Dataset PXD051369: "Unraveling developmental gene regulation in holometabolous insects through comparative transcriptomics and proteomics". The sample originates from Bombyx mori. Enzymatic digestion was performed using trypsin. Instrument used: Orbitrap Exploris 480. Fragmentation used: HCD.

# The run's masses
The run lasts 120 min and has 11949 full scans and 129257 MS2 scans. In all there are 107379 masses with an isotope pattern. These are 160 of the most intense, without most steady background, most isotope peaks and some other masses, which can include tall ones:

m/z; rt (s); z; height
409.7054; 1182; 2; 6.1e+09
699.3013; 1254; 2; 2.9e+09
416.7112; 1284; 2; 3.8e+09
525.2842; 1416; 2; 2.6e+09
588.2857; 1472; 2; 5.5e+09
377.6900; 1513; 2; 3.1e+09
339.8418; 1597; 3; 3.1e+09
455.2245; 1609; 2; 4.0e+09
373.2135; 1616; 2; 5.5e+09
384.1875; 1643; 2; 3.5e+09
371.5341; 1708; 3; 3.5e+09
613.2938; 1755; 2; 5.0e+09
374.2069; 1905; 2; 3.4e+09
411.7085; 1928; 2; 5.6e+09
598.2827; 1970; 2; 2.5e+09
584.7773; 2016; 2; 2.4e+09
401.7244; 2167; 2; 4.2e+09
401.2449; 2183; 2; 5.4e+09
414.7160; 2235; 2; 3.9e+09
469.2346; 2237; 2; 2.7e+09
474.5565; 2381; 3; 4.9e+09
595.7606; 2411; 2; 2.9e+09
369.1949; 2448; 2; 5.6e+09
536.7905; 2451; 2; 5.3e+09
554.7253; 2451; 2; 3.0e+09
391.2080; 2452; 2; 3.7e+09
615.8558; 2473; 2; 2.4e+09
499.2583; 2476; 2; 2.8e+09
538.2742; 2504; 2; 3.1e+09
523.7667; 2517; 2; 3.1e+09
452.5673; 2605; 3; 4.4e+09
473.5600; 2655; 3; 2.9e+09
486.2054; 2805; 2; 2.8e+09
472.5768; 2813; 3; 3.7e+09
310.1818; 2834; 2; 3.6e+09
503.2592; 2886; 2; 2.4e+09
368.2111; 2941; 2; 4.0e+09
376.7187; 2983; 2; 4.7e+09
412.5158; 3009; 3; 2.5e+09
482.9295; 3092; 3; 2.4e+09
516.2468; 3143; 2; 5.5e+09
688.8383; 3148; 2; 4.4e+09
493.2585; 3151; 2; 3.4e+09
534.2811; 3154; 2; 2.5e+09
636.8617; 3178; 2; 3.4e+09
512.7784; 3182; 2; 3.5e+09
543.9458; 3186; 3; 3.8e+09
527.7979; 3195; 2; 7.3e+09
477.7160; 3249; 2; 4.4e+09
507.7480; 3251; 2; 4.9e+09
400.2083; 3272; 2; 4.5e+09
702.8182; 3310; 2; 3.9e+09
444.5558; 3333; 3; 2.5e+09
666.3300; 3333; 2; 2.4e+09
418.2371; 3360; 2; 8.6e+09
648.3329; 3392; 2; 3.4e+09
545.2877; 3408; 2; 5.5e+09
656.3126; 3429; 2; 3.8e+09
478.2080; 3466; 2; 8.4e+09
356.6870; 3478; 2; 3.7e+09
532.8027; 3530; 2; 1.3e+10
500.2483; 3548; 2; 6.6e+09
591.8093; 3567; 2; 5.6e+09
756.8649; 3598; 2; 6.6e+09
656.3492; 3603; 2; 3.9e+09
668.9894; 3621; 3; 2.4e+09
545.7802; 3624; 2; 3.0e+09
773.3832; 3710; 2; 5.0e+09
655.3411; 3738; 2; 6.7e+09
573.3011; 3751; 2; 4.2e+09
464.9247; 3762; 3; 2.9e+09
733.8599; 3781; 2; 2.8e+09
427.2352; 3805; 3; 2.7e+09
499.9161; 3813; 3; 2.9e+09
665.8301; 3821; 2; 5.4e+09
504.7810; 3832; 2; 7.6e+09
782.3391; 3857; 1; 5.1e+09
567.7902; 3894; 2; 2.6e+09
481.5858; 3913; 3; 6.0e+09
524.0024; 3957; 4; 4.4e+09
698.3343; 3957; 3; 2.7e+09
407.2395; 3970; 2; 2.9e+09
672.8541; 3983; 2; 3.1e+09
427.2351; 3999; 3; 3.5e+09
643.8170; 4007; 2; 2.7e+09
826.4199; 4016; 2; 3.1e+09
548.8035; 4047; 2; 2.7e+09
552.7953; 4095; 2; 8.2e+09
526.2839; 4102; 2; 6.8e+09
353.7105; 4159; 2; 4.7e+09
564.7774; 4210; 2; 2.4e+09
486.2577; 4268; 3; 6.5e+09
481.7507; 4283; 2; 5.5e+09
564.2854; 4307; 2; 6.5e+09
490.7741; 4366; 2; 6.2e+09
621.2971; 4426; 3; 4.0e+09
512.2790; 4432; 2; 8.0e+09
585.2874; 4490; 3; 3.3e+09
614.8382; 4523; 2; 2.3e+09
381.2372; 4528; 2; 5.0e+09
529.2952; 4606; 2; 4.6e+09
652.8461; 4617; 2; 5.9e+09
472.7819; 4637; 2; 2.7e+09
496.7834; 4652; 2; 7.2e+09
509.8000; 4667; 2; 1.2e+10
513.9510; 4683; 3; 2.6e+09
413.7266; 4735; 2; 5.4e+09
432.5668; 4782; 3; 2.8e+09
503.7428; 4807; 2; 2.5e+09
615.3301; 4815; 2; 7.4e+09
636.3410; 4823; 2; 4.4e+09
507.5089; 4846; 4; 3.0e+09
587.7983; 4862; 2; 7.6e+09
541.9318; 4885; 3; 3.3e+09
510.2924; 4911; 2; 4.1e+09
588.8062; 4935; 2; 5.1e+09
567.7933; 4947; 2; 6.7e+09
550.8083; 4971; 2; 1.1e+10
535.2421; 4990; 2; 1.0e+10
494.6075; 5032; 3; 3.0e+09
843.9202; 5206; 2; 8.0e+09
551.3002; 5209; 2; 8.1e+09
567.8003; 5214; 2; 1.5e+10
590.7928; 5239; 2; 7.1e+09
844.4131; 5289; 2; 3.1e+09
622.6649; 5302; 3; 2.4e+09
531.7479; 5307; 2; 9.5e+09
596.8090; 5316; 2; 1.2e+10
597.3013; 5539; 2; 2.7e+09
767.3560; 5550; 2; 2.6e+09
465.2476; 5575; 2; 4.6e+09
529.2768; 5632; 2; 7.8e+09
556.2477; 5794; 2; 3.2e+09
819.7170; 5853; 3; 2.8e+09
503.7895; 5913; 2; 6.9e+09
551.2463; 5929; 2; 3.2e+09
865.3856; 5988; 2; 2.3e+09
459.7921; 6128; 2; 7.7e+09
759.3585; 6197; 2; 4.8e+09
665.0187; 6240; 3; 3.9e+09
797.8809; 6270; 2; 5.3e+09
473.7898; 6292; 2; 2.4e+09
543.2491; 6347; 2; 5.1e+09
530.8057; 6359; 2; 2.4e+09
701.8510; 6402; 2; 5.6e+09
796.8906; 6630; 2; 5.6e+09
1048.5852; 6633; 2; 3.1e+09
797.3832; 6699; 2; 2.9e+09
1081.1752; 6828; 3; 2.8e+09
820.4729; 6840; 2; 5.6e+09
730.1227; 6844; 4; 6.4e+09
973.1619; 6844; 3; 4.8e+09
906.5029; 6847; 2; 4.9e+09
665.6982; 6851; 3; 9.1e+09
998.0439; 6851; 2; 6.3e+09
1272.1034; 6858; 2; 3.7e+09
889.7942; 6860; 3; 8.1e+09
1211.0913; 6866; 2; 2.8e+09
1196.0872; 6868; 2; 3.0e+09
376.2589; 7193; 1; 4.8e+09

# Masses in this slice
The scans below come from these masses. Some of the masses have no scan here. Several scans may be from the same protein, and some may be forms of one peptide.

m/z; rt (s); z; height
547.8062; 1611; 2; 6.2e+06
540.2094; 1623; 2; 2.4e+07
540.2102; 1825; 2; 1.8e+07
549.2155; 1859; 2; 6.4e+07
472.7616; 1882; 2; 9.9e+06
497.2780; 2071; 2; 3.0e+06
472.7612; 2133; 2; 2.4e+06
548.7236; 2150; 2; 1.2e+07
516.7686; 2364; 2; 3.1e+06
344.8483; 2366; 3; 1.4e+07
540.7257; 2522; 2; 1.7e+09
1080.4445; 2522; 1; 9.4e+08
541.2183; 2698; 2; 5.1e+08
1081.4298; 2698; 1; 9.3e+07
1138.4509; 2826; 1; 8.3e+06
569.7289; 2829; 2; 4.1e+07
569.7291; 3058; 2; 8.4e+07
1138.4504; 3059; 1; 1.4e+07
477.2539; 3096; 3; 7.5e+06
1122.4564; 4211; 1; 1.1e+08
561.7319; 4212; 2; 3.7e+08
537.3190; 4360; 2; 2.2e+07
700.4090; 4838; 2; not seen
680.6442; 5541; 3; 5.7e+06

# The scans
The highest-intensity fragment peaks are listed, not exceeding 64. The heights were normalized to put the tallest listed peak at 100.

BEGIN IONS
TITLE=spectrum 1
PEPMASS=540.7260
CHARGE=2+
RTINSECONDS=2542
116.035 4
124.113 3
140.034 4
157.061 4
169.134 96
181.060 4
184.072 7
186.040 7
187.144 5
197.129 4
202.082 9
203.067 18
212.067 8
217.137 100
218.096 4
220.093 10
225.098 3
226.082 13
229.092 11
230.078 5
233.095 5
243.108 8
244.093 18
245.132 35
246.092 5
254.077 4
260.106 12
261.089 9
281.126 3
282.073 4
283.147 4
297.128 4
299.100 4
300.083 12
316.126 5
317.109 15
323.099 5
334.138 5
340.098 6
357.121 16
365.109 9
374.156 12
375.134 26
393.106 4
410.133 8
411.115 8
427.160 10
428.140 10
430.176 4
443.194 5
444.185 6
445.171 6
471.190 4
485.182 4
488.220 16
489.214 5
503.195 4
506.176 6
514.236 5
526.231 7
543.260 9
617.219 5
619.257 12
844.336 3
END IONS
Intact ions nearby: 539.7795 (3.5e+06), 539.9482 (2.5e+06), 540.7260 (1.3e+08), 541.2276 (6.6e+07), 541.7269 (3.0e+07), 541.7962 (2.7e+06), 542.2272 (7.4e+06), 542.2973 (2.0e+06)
Annotation: y2-H2O (202.082) | y2-NH3 (203.067) | a2 (217.137) | y2 (220.093) | b2 (245.132) | y3-H2O (316.126) | y3-NH3 (317.109) | y3 (334.138) | int MEN-H2O (357.121) | int MEN (375.134) | y4-H2O (444.185) | y4-NH3 (445.171) | b4-NH3 (471.190) | b4 (488.220) | int ENMQ (503.195) | int MENM (506.176) | b5 (619.257) | b7-NH3 (844.336)
Best match: LMENMQNNS
Chance of being right: 0.99
Protein: Egg-specific protein (693022, Q17219)

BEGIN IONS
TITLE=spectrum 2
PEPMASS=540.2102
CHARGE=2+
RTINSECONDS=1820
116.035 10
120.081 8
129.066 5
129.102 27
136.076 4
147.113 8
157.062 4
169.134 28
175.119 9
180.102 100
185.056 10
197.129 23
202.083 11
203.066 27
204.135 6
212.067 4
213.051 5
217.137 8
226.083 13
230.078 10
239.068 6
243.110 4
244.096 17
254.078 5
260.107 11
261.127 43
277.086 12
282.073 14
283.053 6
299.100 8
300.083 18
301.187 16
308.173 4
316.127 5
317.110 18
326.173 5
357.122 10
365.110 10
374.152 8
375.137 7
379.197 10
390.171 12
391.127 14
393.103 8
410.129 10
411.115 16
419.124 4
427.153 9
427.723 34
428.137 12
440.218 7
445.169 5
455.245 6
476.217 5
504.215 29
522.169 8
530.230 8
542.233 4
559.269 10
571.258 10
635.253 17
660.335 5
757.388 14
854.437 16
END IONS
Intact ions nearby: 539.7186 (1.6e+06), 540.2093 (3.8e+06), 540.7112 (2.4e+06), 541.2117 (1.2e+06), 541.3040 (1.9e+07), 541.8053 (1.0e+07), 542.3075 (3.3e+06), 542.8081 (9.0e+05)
Annotation: y2-H2O (185.056) | b2-CH4SO (197.129) | y2 (203.066) | b2 (261.127) | y3-H2O (299.100) | y3-NH3 (300.083) | y3 (317.110) | b3-CH4SO (326.173) | int ENM-H2O (357.122) | int NMQ (374.152) | int ENM (375.137) | b3 (390.171) | int M[Oxidation]EN (391.127) | y4-NH3 (428.137) | y4 (445.169) | a4 (476.217) | b4 (504.215) | int M[Oxidation]ENM (522.169) | b5-CH4SO (571.258) | b5 (635.253)
Best match: LM[Oxidation]ENMQNN[Ammonia-loss]S
Chance of being right: 0.55
Lower-ranked matches: LM[Oxidation]ENMQN[Ammonia-loss]NS [0.20]; something else [0.25]
Protein: Egg-specific protein (693022, Q17219), if the peptide is right

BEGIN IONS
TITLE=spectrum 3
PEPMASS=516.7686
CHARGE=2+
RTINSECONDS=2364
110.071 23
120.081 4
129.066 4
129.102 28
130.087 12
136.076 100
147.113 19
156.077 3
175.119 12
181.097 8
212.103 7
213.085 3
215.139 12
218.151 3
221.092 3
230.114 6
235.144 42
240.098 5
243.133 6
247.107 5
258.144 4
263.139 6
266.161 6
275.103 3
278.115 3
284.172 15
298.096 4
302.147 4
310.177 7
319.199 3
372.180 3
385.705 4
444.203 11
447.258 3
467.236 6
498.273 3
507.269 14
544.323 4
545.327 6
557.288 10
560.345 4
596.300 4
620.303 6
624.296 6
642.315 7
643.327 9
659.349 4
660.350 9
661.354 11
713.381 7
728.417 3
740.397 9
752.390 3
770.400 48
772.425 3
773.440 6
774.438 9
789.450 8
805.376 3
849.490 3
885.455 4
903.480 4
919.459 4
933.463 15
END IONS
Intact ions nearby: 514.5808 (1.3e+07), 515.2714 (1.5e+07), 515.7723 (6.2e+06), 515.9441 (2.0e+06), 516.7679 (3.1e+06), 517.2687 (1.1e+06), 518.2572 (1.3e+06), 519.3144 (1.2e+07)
Annotation: immonium H (110.071) | y1-H2O (129.102) | y1-NH3 (130.087) | immonium Y (136.076) | y1 (147.113) | int YG (221.092) | a2 (235.144) | b2 (263.139) | y2-H2O (266.161) | int YGG (278.115) | y2 (284.172) | int C[Carbamidomethyl]H (298.096) | y7^2 (385.705) | y3 (444.203) | y8^2 (467.236) | y4 (557.288) | y6 (713.381) | y7 (770.400) | y8 (933.463)
Best match: VYGGVLC[Carbamidomethyl]HK
Chance of being right: 0.99
Protein: Large ribosomal subunit protein eL34 (RpL34, Q5UAQ5)
Probable co-eluting peptide: LETQLQTAK/2 at m/z 516.29, with y2 (218.151) | b2 (243.133) | y3 (319.199) | y4 (447.258) | y5 (560.345) | y7 (789.450)

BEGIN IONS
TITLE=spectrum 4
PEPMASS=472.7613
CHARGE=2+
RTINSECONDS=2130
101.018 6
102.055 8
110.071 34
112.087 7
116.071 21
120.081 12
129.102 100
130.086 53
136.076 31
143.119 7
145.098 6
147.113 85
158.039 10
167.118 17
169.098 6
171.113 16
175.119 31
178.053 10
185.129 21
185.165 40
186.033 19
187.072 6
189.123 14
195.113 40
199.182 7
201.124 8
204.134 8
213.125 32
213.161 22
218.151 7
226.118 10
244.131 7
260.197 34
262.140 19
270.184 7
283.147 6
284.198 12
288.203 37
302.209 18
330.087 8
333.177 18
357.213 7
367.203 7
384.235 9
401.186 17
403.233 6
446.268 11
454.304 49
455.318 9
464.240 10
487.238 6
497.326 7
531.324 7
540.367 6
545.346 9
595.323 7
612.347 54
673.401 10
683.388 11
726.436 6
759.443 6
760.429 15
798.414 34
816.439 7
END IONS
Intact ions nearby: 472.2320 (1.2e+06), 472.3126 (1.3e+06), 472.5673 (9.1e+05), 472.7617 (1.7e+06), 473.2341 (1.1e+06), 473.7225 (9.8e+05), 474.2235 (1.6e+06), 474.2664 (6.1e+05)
Annotation: immonium R-NH3 (112.087) | y1-H2O (129.102) | y1-NH3 (130.086) | y1 (147.113) | y2-H2O (244.131) | y2 (262.140) | y3 (333.177) | b3-NH3 (367.203) | b3 (384.235) | y4 (446.268) | b5-NH3 (595.323) | b5 (612.347) | b6 (683.388) | b7 (798.414)
Best match: NIRDIADK
Chance of being right: 0.99
Protein: Laminin subunit gamma-1 (A0A8R2ALQ3)

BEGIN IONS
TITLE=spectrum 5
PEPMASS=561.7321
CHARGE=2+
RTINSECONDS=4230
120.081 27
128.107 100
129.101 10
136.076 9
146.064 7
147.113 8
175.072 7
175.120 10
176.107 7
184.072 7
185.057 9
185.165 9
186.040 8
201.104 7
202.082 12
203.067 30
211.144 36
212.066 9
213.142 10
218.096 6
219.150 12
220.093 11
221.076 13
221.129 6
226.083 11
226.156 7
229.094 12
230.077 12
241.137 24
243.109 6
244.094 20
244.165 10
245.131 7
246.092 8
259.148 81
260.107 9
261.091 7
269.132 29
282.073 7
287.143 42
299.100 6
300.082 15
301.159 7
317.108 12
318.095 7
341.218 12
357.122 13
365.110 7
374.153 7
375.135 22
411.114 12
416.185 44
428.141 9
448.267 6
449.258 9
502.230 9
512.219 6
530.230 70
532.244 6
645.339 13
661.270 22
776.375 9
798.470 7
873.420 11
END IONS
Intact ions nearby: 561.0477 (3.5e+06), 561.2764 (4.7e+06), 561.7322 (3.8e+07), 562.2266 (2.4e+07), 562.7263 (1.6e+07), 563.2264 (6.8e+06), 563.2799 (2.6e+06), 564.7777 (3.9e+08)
Compared with scan 1, the neutral mass is about 42.01 Da heavier. The peaks in common include scan 1's y2. Moved by the same mass: scan 1's b2 to 287.143, b4 to 530.230, b5 to 661.270.
Annotation: y2-H2O (202.082) | y2-NH3 (203.067) | y2 (220.093) | a2 (259.148) | b2-H2O (269.132) | b2 (287.143) | y3-NH3 (317.108) | int ENM-H2O (357.122) | int NMQ (374.153) | int ENM (375.135) | b3 (416.185) | a4 (502.230) | b4-H2O (512.219) | b4 (530.230) | b5 (661.270)
Best match: [Delta:H(2)C(2)]-LM[Oxidation]ENMQNNS
Chance of being right: 0.90
Protein: Egg-specific protein (693022, Q17219)

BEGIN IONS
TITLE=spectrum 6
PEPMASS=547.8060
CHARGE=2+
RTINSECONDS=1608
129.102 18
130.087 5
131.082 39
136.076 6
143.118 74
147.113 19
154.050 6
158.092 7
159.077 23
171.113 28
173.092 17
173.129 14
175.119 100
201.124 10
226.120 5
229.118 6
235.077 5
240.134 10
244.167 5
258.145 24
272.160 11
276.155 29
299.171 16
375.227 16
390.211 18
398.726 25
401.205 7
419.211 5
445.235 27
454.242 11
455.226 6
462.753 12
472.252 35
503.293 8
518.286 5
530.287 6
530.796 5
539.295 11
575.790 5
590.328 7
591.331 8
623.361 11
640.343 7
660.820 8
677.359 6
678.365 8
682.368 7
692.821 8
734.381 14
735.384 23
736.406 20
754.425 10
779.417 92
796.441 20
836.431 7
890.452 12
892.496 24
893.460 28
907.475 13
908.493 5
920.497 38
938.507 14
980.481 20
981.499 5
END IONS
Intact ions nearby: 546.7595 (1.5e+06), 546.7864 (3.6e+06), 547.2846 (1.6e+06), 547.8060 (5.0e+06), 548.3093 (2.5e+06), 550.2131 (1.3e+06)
Annotation: a2 (143.118) | y1-NH3 (158.092) | b2 (171.113) | y1 (175.119) | int QP (226.120) | b3 (299.171) | y7-NH3^2 (390.211) | y7^2 (398.726) | y4-H2O (454.242) | y4-NH3 (455.226) | y8^2 (462.753) | y4 (472.252) | precursor-NH3^2 (539.295) | b6 (623.361) | y6-NH3 (682.368) | y7-NH3 (779.417) | y7 (796.441) | a9 (892.496) | y8-NH3 (907.475) | b9 (920.497)
Best match: GIQPARPAER
Chance of being right: 0.90
Protein: Large ribosomal subunit protein eL34 (RpL34, Q5UAQ5)
Probable co-eluting peptide: LSGTGSSGATVR/2 at m/z 546.79, with b2 (201.124) | b3 (258.145) | y5 (503.293) | y6 (590.328) | y7 (677.359) | y8 (734.381)

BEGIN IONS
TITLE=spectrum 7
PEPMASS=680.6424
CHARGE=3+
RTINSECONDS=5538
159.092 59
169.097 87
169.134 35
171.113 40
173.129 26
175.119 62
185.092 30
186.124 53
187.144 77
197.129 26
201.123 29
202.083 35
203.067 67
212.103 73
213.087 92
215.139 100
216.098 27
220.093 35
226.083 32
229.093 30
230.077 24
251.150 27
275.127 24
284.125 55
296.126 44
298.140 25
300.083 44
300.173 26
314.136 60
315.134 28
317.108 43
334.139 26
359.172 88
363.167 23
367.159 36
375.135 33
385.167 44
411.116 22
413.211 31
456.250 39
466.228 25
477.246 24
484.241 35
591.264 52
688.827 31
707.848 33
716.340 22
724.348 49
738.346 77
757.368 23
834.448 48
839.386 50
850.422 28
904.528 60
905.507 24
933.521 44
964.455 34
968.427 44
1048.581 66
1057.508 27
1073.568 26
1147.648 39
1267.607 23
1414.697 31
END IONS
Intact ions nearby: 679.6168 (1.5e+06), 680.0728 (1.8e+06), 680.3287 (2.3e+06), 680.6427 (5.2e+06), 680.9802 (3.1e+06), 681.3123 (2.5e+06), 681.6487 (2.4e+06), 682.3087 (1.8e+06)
Annotation: b2 (169.097) | y2-H2O (202.083) | y2-NH3 (203.067) | y2 (220.093) | b3 (284.125) | int PDT-H2O (296.126) | int PDT (314.136) | y3-NH3 (317.108) | y3 (334.139) | b4-H2O (367.159) | int MEN (375.135) | b4 (385.167) | b5-H2O (466.228) | int YQK[Carbamidomethyl] (477.246) | b5 (484.241) | b12^2 (724.348) | b9 (1073.568)
Best match: APDTVYQK[Carbamidomethyl]LMENMQNNS
Chance of being right: 0.70
Lower-ranked matches: something else [0.30]
Protein: Egg-specific protein (693022, Q17219), if the peptide is right

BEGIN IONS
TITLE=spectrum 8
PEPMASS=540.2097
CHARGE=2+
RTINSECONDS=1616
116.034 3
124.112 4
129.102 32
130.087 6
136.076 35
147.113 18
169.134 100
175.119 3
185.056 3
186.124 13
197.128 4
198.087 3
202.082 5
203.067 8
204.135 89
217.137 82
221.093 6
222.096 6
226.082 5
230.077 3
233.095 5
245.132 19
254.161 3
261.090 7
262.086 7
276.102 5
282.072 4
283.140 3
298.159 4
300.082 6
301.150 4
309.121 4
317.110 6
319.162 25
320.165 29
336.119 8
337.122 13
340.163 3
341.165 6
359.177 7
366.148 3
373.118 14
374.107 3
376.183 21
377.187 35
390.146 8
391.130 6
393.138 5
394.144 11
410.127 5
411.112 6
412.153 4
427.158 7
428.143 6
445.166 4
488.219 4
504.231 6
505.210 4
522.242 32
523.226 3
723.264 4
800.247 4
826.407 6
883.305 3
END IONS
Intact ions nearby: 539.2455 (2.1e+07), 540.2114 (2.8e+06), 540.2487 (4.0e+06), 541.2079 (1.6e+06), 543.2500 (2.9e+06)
Annotation: y2-H2O (185.056) | y2 (203.067) | a2 (217.137) | b2 (245.132) | y3-NH3 (300.082) | y3 (317.110) | y4-H2O (427.158) | y4-NH3 (428.143) | y4 (445.166) | b4 (488.219)
Best match: LMENM[Oxidation]QNN[Ammonia-loss]S
Chance of being right: 0.45
Lower-ranked matches: LMENM[Oxidation]QN[Ammonia-loss]NS [0.25]; something else [0.30]
Protein: Egg-specific protein (693022, Q17219), if the peptide is right

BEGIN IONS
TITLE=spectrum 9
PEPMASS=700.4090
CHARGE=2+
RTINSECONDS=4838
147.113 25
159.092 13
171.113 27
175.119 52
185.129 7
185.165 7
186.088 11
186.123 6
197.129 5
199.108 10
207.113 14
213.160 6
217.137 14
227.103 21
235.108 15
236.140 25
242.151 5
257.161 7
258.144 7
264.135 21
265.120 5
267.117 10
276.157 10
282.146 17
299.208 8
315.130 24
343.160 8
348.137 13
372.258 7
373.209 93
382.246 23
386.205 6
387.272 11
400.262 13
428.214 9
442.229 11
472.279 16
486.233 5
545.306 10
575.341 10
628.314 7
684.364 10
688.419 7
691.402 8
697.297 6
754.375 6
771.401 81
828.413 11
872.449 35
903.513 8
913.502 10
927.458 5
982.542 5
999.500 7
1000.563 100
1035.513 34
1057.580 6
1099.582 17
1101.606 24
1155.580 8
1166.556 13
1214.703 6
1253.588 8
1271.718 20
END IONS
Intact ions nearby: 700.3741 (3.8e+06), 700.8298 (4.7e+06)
Annotation: y1 (175.119) | b2 (186.123) | b3 (299.208) | b4-H2O (382.246) | int SQIG (386.205) | b4 (400.262) | y5 (575.341) | y6 (688.419) | precursor-H2O^2 (691.402) | y8 (903.513) | y9-H2O (982.542) | y9 (1000.563) | y10 (1101.606) | y11 (1214.703) | y12 (1271.718)
Best match: KGLTPSQIGVMLR
Chance of being right: 0.99
Protein: Small ribosomal subunit protein uS15 (RpS13, Q5UAN0)
Probable co-eluting peptide: FSMYTPELQER/2 at m/z 700.83, with b2 (235.108) | y4 (545.306) | y6 (771.401) | y7 (872.449) | y8 (1035.513) | y9 (1166.556) | y10 (1253.588)

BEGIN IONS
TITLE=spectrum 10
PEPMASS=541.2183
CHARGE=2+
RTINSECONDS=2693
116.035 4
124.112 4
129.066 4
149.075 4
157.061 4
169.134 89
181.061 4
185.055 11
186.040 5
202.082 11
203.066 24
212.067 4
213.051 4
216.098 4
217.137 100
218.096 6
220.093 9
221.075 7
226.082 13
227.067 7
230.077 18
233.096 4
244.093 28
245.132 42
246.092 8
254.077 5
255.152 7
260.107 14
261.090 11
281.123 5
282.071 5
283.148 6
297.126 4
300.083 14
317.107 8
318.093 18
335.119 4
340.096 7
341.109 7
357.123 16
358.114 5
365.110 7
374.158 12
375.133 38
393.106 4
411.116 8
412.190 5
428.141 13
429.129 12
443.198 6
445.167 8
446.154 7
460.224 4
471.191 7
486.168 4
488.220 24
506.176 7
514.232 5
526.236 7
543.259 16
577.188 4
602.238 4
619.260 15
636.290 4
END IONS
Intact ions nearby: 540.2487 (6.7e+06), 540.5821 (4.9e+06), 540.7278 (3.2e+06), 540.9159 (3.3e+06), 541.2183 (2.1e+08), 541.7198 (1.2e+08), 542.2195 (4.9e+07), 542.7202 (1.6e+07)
Against scan 1, the neutral mass is about 0.98 Da heavier. The peaks in common include that scan's b2, b4, b5 and y2. Moved by the same mass: that scan's y3 to 335.119.
Annotation: y2-H2O (202.082) | y2-NH3 (203.066) | a2 (217.137) | y2 (220.093) | b2 (245.132) | y3-H2O (317.107) | y3-NH3 (318.093) | y3 (335.119) | int MEN-H2O (357.123) | int MEN (375.133) | y4-H2O (445.167) | y4-NH3 (446.154) | a4 (460.224) | b4-NH3 (471.191) | b4 (488.220) | int MENM (506.176) | y5-NH3 (577.188) | b5-NH3 (602.238) | b5 (619.260)
Best match: LMENMQN[Deamidated]NS
Chance of being right: 0.85
Lower-ranked matches: LMENMQNN[Deamidated]S [0.15]
Protein: Egg-specific protein (693022, Q17219)

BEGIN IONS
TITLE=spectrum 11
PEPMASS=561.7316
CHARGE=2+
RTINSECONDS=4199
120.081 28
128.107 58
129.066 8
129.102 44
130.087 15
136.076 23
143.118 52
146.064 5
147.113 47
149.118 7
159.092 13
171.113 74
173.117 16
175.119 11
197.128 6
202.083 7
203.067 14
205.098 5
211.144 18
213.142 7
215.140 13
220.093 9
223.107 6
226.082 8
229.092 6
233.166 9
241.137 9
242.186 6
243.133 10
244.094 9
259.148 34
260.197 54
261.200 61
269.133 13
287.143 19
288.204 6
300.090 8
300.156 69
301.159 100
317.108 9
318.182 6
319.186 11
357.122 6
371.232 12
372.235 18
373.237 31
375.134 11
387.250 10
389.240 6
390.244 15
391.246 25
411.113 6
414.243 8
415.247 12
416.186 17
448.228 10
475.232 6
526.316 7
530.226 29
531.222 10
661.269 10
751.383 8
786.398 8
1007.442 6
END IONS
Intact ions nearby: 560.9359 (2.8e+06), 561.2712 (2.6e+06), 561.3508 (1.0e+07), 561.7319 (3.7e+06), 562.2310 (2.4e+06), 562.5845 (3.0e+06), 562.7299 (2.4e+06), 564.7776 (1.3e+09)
Against scan 1, this peptide measures about 42.01 Da heavier. Recurring here: that scan's y2. Shifted by that mass: that scan's b2 to 287.143, b4 to 530.226, b5 to 661.269.
Annotation: a1 (128.107) | y2-H2O (202.083) | y2-NH3 (203.067) | y2 (220.093) | a2 (259.148) | b2-H2O (269.133) | b2 (287.143) | y3-NH3 (317.108) | b3 (416.186) | b4 (530.226) | b5 (661.269)
Best match: [Acetyl]-LMENMQNNS
Chance of being right: 0.70
Lower-ranked matches: something else [0.30]
Protein: Egg-specific protein (693022, Q17219), if the peptide is right

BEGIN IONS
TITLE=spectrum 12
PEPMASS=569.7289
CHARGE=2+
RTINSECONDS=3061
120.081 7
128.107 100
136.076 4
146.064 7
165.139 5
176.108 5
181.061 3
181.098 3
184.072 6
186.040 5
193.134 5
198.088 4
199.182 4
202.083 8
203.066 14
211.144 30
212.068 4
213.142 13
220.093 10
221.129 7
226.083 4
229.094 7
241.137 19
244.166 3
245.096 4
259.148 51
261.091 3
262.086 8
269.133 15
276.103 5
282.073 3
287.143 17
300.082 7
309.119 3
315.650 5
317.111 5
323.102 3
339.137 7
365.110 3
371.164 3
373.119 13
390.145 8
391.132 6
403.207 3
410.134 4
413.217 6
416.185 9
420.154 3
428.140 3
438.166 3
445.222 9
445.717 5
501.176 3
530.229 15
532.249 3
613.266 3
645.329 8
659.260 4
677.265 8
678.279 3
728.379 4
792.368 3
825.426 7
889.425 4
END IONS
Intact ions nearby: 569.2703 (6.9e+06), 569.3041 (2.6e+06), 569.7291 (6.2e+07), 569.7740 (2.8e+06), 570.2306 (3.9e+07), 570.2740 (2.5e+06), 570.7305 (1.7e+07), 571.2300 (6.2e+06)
Against scan 5, the neutral mass is about 15.99 Da heavier. The peaks in common include that scan's b2, b3, b4 and y2. Moved by the same mass: scan 5's b5 to 677.265.
Annotation: a1 (128.107) | y2-H2O (202.083) | y2-NH3 (203.066) | y2 (220.093) | int NN (229.094) | a2 (259.148) | int ME (261.091) | int NM[Oxidation] (262.086) | b2-H2O (269.133) | int M[Oxidation]Q (276.103) | b2 (287.143) | y3-NH3 (317.111) | int NM[Oxidation]Q (390.145) | b3 (416.185) | b4 (530.229) | b5-CH4SO (613.266) | b5-H2O (659.260) | b5 (677.265)
Best match: [Acetyl]-LMENM[Oxidation]QNNS
Chance of being right: 0.90
Protein: Egg-specific protein (693022, Q17219)

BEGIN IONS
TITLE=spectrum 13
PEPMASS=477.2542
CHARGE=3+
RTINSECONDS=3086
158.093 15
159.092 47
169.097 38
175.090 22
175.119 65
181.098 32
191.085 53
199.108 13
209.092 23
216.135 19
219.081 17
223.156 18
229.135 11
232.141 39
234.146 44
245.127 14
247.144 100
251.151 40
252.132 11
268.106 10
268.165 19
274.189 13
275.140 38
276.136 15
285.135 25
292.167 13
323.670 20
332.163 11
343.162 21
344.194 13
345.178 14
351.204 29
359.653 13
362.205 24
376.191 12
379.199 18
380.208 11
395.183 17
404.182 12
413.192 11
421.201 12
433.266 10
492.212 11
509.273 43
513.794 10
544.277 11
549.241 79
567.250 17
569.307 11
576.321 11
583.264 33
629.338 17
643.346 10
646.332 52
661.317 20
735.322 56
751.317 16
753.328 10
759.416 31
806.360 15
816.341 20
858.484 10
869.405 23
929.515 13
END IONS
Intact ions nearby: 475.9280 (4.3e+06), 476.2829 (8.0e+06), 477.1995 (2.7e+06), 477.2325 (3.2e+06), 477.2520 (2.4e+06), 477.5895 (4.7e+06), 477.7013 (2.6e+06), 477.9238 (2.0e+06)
Annotation: no assignments
Best match: none found

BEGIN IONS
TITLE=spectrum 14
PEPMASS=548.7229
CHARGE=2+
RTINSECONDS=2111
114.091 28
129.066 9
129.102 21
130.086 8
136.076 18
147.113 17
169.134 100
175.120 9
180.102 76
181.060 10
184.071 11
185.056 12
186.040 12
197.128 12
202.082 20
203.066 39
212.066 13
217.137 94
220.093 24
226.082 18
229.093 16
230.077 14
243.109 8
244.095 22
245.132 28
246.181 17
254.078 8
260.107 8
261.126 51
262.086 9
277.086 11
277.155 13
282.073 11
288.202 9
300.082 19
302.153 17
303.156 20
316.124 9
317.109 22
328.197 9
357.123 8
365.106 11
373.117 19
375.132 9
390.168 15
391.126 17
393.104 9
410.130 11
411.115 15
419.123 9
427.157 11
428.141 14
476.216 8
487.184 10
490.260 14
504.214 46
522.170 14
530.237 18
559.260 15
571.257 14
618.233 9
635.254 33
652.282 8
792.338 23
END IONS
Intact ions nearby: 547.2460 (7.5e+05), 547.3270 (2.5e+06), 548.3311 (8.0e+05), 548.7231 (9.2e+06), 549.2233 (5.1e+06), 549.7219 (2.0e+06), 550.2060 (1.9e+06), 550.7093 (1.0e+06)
Against scan 1, this peptide measures about 15.99 Da heavier. Shared peaks include that scan's y2. Shifted by that mass: that scan's b2 to 261.126, b4 to 504.214, b5 to 635.254.
Annotation: b2-CH4SO (197.128) | y2-H2O (202.082) | y2-NH3 (203.066) | y2 (220.093) | b2 (261.126) | y3-H2O (316.124) | y3-NH3 (317.109) | int ENM-H2O (357.123) | int M[Oxidation]EN-H2O (373.117) | int ENM (375.132) | b3 (390.168) | int M[Oxidation]EN (391.126) | a4 (476.216) | b4-NH3 (487.184) | b4 (504.214) | int M[Oxidation]ENM (522.170) | b5-CH4SO (571.257) | b5-NH3 (618.233) | b5 (635.254)
Best match: LM[Oxidation]ENMQNNS
Chance of being right: 0.99
Protein: Egg-specific protein (693022, Q17219)

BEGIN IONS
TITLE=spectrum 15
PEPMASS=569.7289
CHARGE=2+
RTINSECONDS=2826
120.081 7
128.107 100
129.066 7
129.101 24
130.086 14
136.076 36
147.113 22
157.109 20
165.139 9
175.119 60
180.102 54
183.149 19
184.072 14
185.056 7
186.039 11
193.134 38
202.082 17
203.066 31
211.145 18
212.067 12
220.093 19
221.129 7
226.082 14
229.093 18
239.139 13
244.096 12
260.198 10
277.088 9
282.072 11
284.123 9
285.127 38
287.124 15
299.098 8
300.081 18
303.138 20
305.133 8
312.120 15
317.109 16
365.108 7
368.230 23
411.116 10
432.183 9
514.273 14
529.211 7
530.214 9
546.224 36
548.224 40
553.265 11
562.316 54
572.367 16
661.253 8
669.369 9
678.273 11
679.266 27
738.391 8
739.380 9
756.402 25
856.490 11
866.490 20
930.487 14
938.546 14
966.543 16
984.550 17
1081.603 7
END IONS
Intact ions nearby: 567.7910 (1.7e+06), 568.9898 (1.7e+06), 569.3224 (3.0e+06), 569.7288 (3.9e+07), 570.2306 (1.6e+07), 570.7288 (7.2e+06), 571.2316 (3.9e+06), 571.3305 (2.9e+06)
Relative to scan 14, this peptide measures about 42.01 Da heavier. Shared peaks include scan 14's y2. Shifted by that mass: scan 14's b2 to 303.138, b3 to 432.183, b4 to 546.224.
Annotation: a1 (128.107) | y2-H2O (202.082) | y2-NH3 (203.066) | y2 (220.093) | b2-CH4SO (239.139) | b2-H2O (285.127) | b2 (303.138) | y3-NH3 (317.109) | b3 (432.183) | b4 (546.224)
Best match: [Acetyl]-LM[Oxidation]ENMQNNS
Chance of being right: 0.90
Protein: Egg-specific protein (693022, Q17219)

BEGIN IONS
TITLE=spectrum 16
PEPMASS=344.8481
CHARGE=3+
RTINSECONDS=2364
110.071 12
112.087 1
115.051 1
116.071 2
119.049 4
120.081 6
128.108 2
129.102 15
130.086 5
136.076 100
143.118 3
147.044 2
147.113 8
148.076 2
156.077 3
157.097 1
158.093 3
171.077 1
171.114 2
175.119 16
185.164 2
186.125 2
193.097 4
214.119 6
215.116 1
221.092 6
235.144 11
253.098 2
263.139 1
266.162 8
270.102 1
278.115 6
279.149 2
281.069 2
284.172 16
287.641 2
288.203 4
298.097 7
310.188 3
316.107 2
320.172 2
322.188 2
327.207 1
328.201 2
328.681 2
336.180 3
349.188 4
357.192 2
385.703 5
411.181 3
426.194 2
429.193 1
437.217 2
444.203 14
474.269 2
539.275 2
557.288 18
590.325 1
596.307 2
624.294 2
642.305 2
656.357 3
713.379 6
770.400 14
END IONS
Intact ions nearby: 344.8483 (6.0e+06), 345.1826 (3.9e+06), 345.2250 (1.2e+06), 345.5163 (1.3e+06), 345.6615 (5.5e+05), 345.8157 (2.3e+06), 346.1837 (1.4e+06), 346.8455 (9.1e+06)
Same neutral mass as scan 3, at another charge and at about the same time. The peaks in common include that scan's b2, y1, y2, y3, y4, y6, y7 and y7^2.
Annotation: immonium H (110.071) | int GG (115.051) | y1-H2O (129.102) | y1-NH3 (130.086) | immonium Y (136.076) | y1 (147.113) | int GV (157.097) | int YG-CO (193.097) | int GGV (214.119) | int YG (221.092) | a2 (235.144) | b2 (263.139) | y2-H2O (266.162) | int C[Carbamidomethyl]H-CO (270.102) | int YGG (278.115) | y4^2 (279.149) | y2 (284.172) | int C[Carbamidomethyl]H (298.097) | y5-NH3^2 (320.172) | y5^2 (328.681) | y6^2 (357.192) | y7^2 (385.703) | int LC[Carbamidomethyl]H (411.181) | y3-H2O (426.194) | y3 (444.203) | y4-H2O (539.275) | y4 (557.288) | y5 (656.357) | y6 (713.379) | y7 (770.400)
Best match: VYGGVLC[Carbamidomethyl]HK
Chance of being right: 0.99
Protein: Large ribosomal subunit protein eL34 (RpL34, Q5UAQ5)

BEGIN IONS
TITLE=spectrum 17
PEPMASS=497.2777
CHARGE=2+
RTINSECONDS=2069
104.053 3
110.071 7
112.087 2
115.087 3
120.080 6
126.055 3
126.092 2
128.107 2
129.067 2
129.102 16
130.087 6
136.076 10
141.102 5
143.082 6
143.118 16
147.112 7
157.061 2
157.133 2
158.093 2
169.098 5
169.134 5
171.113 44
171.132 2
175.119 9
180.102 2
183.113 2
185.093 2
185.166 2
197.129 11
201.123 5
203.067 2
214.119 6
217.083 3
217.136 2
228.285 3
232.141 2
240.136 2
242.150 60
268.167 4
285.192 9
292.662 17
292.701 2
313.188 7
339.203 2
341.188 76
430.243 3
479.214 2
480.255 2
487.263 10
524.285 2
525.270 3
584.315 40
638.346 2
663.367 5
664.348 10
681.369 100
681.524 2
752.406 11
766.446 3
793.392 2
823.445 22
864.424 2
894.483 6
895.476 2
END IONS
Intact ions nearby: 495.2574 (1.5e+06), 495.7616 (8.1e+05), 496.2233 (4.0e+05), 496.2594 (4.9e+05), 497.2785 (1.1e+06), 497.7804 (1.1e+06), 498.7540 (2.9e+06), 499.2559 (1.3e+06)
Annotation: immonium R-NH3 (112.087) | int AA-CO (115.087) | int AP-CO (141.102) | int AA (143.082) | a2 (143.118) | y1-NH3 (158.093) | int AP (169.098) | b2 (171.113) | y1 (175.119) | int AAA (214.119) | int AAP (240.136) | b3 (242.150) | a4 (285.192) | y6^2 (292.662) | b4 (313.188) | y7^2 (341.188) | y4 (430.243) | y5 (487.263) | y6 (584.315) | y7-NH3 (664.348) | y7 (681.369) | y8 (752.406) | y9 (823.445) | y10 (894.483)
Best match: VAAAPPGPASR
Chance of being right: 0.99
Protein: AP-3 complex subunit delta (A0A8R2M0M0)

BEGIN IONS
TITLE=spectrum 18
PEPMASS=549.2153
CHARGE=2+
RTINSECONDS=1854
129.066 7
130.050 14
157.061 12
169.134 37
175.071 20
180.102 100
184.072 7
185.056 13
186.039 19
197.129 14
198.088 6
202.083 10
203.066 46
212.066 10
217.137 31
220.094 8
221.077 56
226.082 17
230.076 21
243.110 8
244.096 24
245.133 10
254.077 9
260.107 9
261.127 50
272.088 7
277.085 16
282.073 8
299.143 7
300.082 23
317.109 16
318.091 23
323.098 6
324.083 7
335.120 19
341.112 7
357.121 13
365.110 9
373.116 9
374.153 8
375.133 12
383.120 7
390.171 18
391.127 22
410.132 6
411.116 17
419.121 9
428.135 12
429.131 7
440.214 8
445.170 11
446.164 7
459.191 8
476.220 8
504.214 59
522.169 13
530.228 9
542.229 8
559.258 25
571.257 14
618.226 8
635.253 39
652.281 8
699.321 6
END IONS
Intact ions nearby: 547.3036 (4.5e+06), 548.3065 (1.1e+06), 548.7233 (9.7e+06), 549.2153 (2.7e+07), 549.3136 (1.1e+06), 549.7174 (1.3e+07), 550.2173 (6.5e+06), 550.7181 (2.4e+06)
Annotation: b2-CH4SO (197.129) | y2-H2O (202.083) | y2-NH3 (203.066) | y2 (220.094) | b2 (261.127) | y3-H2O (317.109) | y3-NH3 (318.091) | y3 (335.120) | int ENM-H2O (357.121) | int M[Oxidation]EN-H2O (373.116) | int NMQ (374.153) | int ENM (375.133) | b3 (390.171) | int M[Oxidation]EN (391.127) | b4-CH4SO (440.214) | y4-H2O (445.170) | a4 (476.220) | b4 (504.214) | int M[Oxidation]ENM (522.169) | b5-CH4SO (571.257) | b5-NH3 (618.226) | b5 (635.253)
Best match: LM[Oxidation]ENMQN[Deamidated]NS
Chance of being right: 0.50
Lower-ranked matches: LM[Oxidation]ENMQNN[Deamidated]S [0.50]
Protein: Egg-specific protein (693022, Q17219)

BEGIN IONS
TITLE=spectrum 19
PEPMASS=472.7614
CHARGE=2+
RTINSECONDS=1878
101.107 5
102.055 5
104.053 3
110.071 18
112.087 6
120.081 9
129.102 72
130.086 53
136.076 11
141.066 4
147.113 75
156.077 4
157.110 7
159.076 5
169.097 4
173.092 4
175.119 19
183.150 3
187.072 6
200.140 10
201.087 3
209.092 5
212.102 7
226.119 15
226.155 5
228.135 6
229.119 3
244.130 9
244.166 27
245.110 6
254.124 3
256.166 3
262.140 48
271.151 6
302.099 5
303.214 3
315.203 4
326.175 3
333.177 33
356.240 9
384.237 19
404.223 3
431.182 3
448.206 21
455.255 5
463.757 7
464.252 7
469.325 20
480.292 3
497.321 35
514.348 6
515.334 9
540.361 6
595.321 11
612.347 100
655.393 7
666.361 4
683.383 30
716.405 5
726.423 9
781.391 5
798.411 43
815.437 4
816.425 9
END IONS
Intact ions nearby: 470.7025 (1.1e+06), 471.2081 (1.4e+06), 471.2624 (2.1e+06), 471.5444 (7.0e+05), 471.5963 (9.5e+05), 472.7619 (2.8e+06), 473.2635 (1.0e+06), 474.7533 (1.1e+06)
The same precursor as scan 4, but 4 min earlier. The peaks in common include that scan's b3, b5, b6, b7, y1, y2 and y3.
Annotation: immonium K (101.107) | immonium R-NH3 (112.087) | y1-H2O (129.102) | y1-NH3 (130.086) | y1 (147.113) | int AD-CO (159.076) | int AD (187.072) | a2 (200.140) | b2 (228.135) | int DI (229.119) | y2-H2O (244.130) | y2-NH3 (245.110) | y2 (262.140) | y3 (333.177) | a3 (356.240) | b3 (384.237) | precursor-H2O^2 (463.757) | precursor-NH3^2 (464.252) | b5-NH3 (595.321) | b5 (612.347) | a6 (655.393) | b6-NH3 (666.361) | b6 (683.383) | b7-NH3 (781.391) | b7 (798.411)
Best match: NIRDIADK
Chance of being right: 0.90
Lower-ranked matches: NIRIDADK [0.05]
Protein: Laminin subunit gamma-1 (A0A8R2ALQ3)

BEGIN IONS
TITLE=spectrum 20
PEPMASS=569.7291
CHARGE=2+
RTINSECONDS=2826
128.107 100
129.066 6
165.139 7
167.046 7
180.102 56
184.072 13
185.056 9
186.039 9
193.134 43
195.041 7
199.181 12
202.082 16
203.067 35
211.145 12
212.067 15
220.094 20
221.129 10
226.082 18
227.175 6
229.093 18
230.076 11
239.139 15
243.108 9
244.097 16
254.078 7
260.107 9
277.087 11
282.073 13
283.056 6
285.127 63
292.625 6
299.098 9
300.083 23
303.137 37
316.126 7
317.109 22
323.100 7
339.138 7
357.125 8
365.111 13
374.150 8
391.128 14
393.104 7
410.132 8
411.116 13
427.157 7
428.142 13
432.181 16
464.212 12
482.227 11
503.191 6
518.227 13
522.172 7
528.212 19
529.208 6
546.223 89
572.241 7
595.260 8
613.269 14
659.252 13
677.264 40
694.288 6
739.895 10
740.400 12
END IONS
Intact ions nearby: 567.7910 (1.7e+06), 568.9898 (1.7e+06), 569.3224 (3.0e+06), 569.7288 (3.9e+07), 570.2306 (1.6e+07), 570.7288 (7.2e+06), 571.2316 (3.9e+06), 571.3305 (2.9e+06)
Same precursor as scan 15 and at about the same time. Shared peaks include scan 15's b2, b3, b4 and y2.
Annotation: a1 (128.107) | y2-H2O (202.082) | y2-NH3 (203.067) | y2 (220.094) | int NN (229.093) | b2-CH4SO (239.139) | int QN (243.108) | int MQ (260.107) | int M[Oxidation]E (277.087) | b2-H2O (285.127) | b2 (303.137) | y3-H2O (316.126) | y3-NH3 (317.109) | int NMQ (374.150) | int M[Oxidation]EN (391.128) | b3 (432.181) | b4-CH4SO (482.227) | int ENMQ (503.191) | a4 (518.227) | int M[Oxidation]ENM (522.172) | b4-H2O (528.212) | b4 (546.223) | b5-CH4SO (613.269) | b5-H2O (659.252) | b5 (677.264)
Best match: [Acetyl]-LM[Oxidation]ENMQNNS
Chance of being right: 0.90
Protein: Egg-specific protein (693022, Q17219)

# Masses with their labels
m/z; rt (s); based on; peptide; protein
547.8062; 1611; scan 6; GIQPARPAER; RpL34
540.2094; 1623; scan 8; LMENM[Oxidation]QNN[Ammonia-loss]S (only a guess); Egg-specific protein (Q17219), if the peptide is right
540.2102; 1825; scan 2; LM[Oxidation]ENMQNN[Ammonia-loss]S (uncertain); Egg-specific protein (Q17219), if the peptide is right
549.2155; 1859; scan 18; LM[Oxidation]ENMQN[Deamidated]NS (site uncertain); Egg-specific protein (Q17219)
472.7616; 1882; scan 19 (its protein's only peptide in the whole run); NIRDIADK; Laminin subunit gamma-1 (A0A8R2ALQ3) (rests on one peptide)
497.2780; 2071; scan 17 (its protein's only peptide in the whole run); VAAAPPGPASR; AP-3 complex subunit delta (A0A8R2M0M0) (rests on one peptide)
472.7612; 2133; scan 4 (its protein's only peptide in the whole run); NIRDIADK; Laminin subunit gamma-1 (A0A8R2ALQ3) (rests on one peptide)
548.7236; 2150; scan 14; LM[Oxidation]ENMQNNS; Egg-specific protein (Q17219)
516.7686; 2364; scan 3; VYGGVLC[Carbamidomethyl]HK; RpL34
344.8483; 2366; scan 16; VYGGVLC[Carbamidomethyl]HK; RpL34
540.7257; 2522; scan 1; LMENMQNNS; Egg-specific protein (Q17219)
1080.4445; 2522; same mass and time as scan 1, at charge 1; LMENMQNNS; Egg-specific protein (Q17219)
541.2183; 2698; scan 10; LMENMQN[Deamidated]NS (site uncertain); Egg-specific protein (Q17219)
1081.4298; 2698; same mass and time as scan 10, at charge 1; LMENMQN[Deamidated]NS (site uncertain); Egg-specific protein (Q17219)
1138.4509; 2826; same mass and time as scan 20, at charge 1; [Acetyl]-LM[Oxidation]ENMQNNS; Egg-specific protein (Q17219)
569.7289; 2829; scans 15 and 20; [Acetyl]-LM[Oxidation]ENMQNNS; Egg-specific protein (Q17219)
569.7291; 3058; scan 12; [Acetyl]-LMENM[Oxidation]QNNS; Egg-specific protein (Q17219)
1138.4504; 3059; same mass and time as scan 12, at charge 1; [Acetyl]-LMENM[Oxidation]QNNS; Egg-specific protein (Q17219)
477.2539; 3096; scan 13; no label; -
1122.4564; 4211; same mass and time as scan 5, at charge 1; [Delta:H(2)C(2)]-LM[Oxidation]ENMQNNS; Egg-specific protein (Q17219)
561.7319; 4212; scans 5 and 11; [Delta:H(2)C(2)]-LM[Oxidation]ENMQNNS; Egg-specific protein (Q17219)
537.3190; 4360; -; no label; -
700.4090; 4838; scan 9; KGLTPSQIGVMLR; RpS13
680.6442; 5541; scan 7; APDTVYQK[Carbamidomethyl]LMENMQNNS (uncertain); Egg-specific protein (Q17219), if the peptide is right

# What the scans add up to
- Scans 3, 6 and 16: 2 peptides of Large ribosomal subunit protein eL34 (RpL34, Q5UAQ5). These scans cover residues 53-62 and 75-83 of its 119 residues.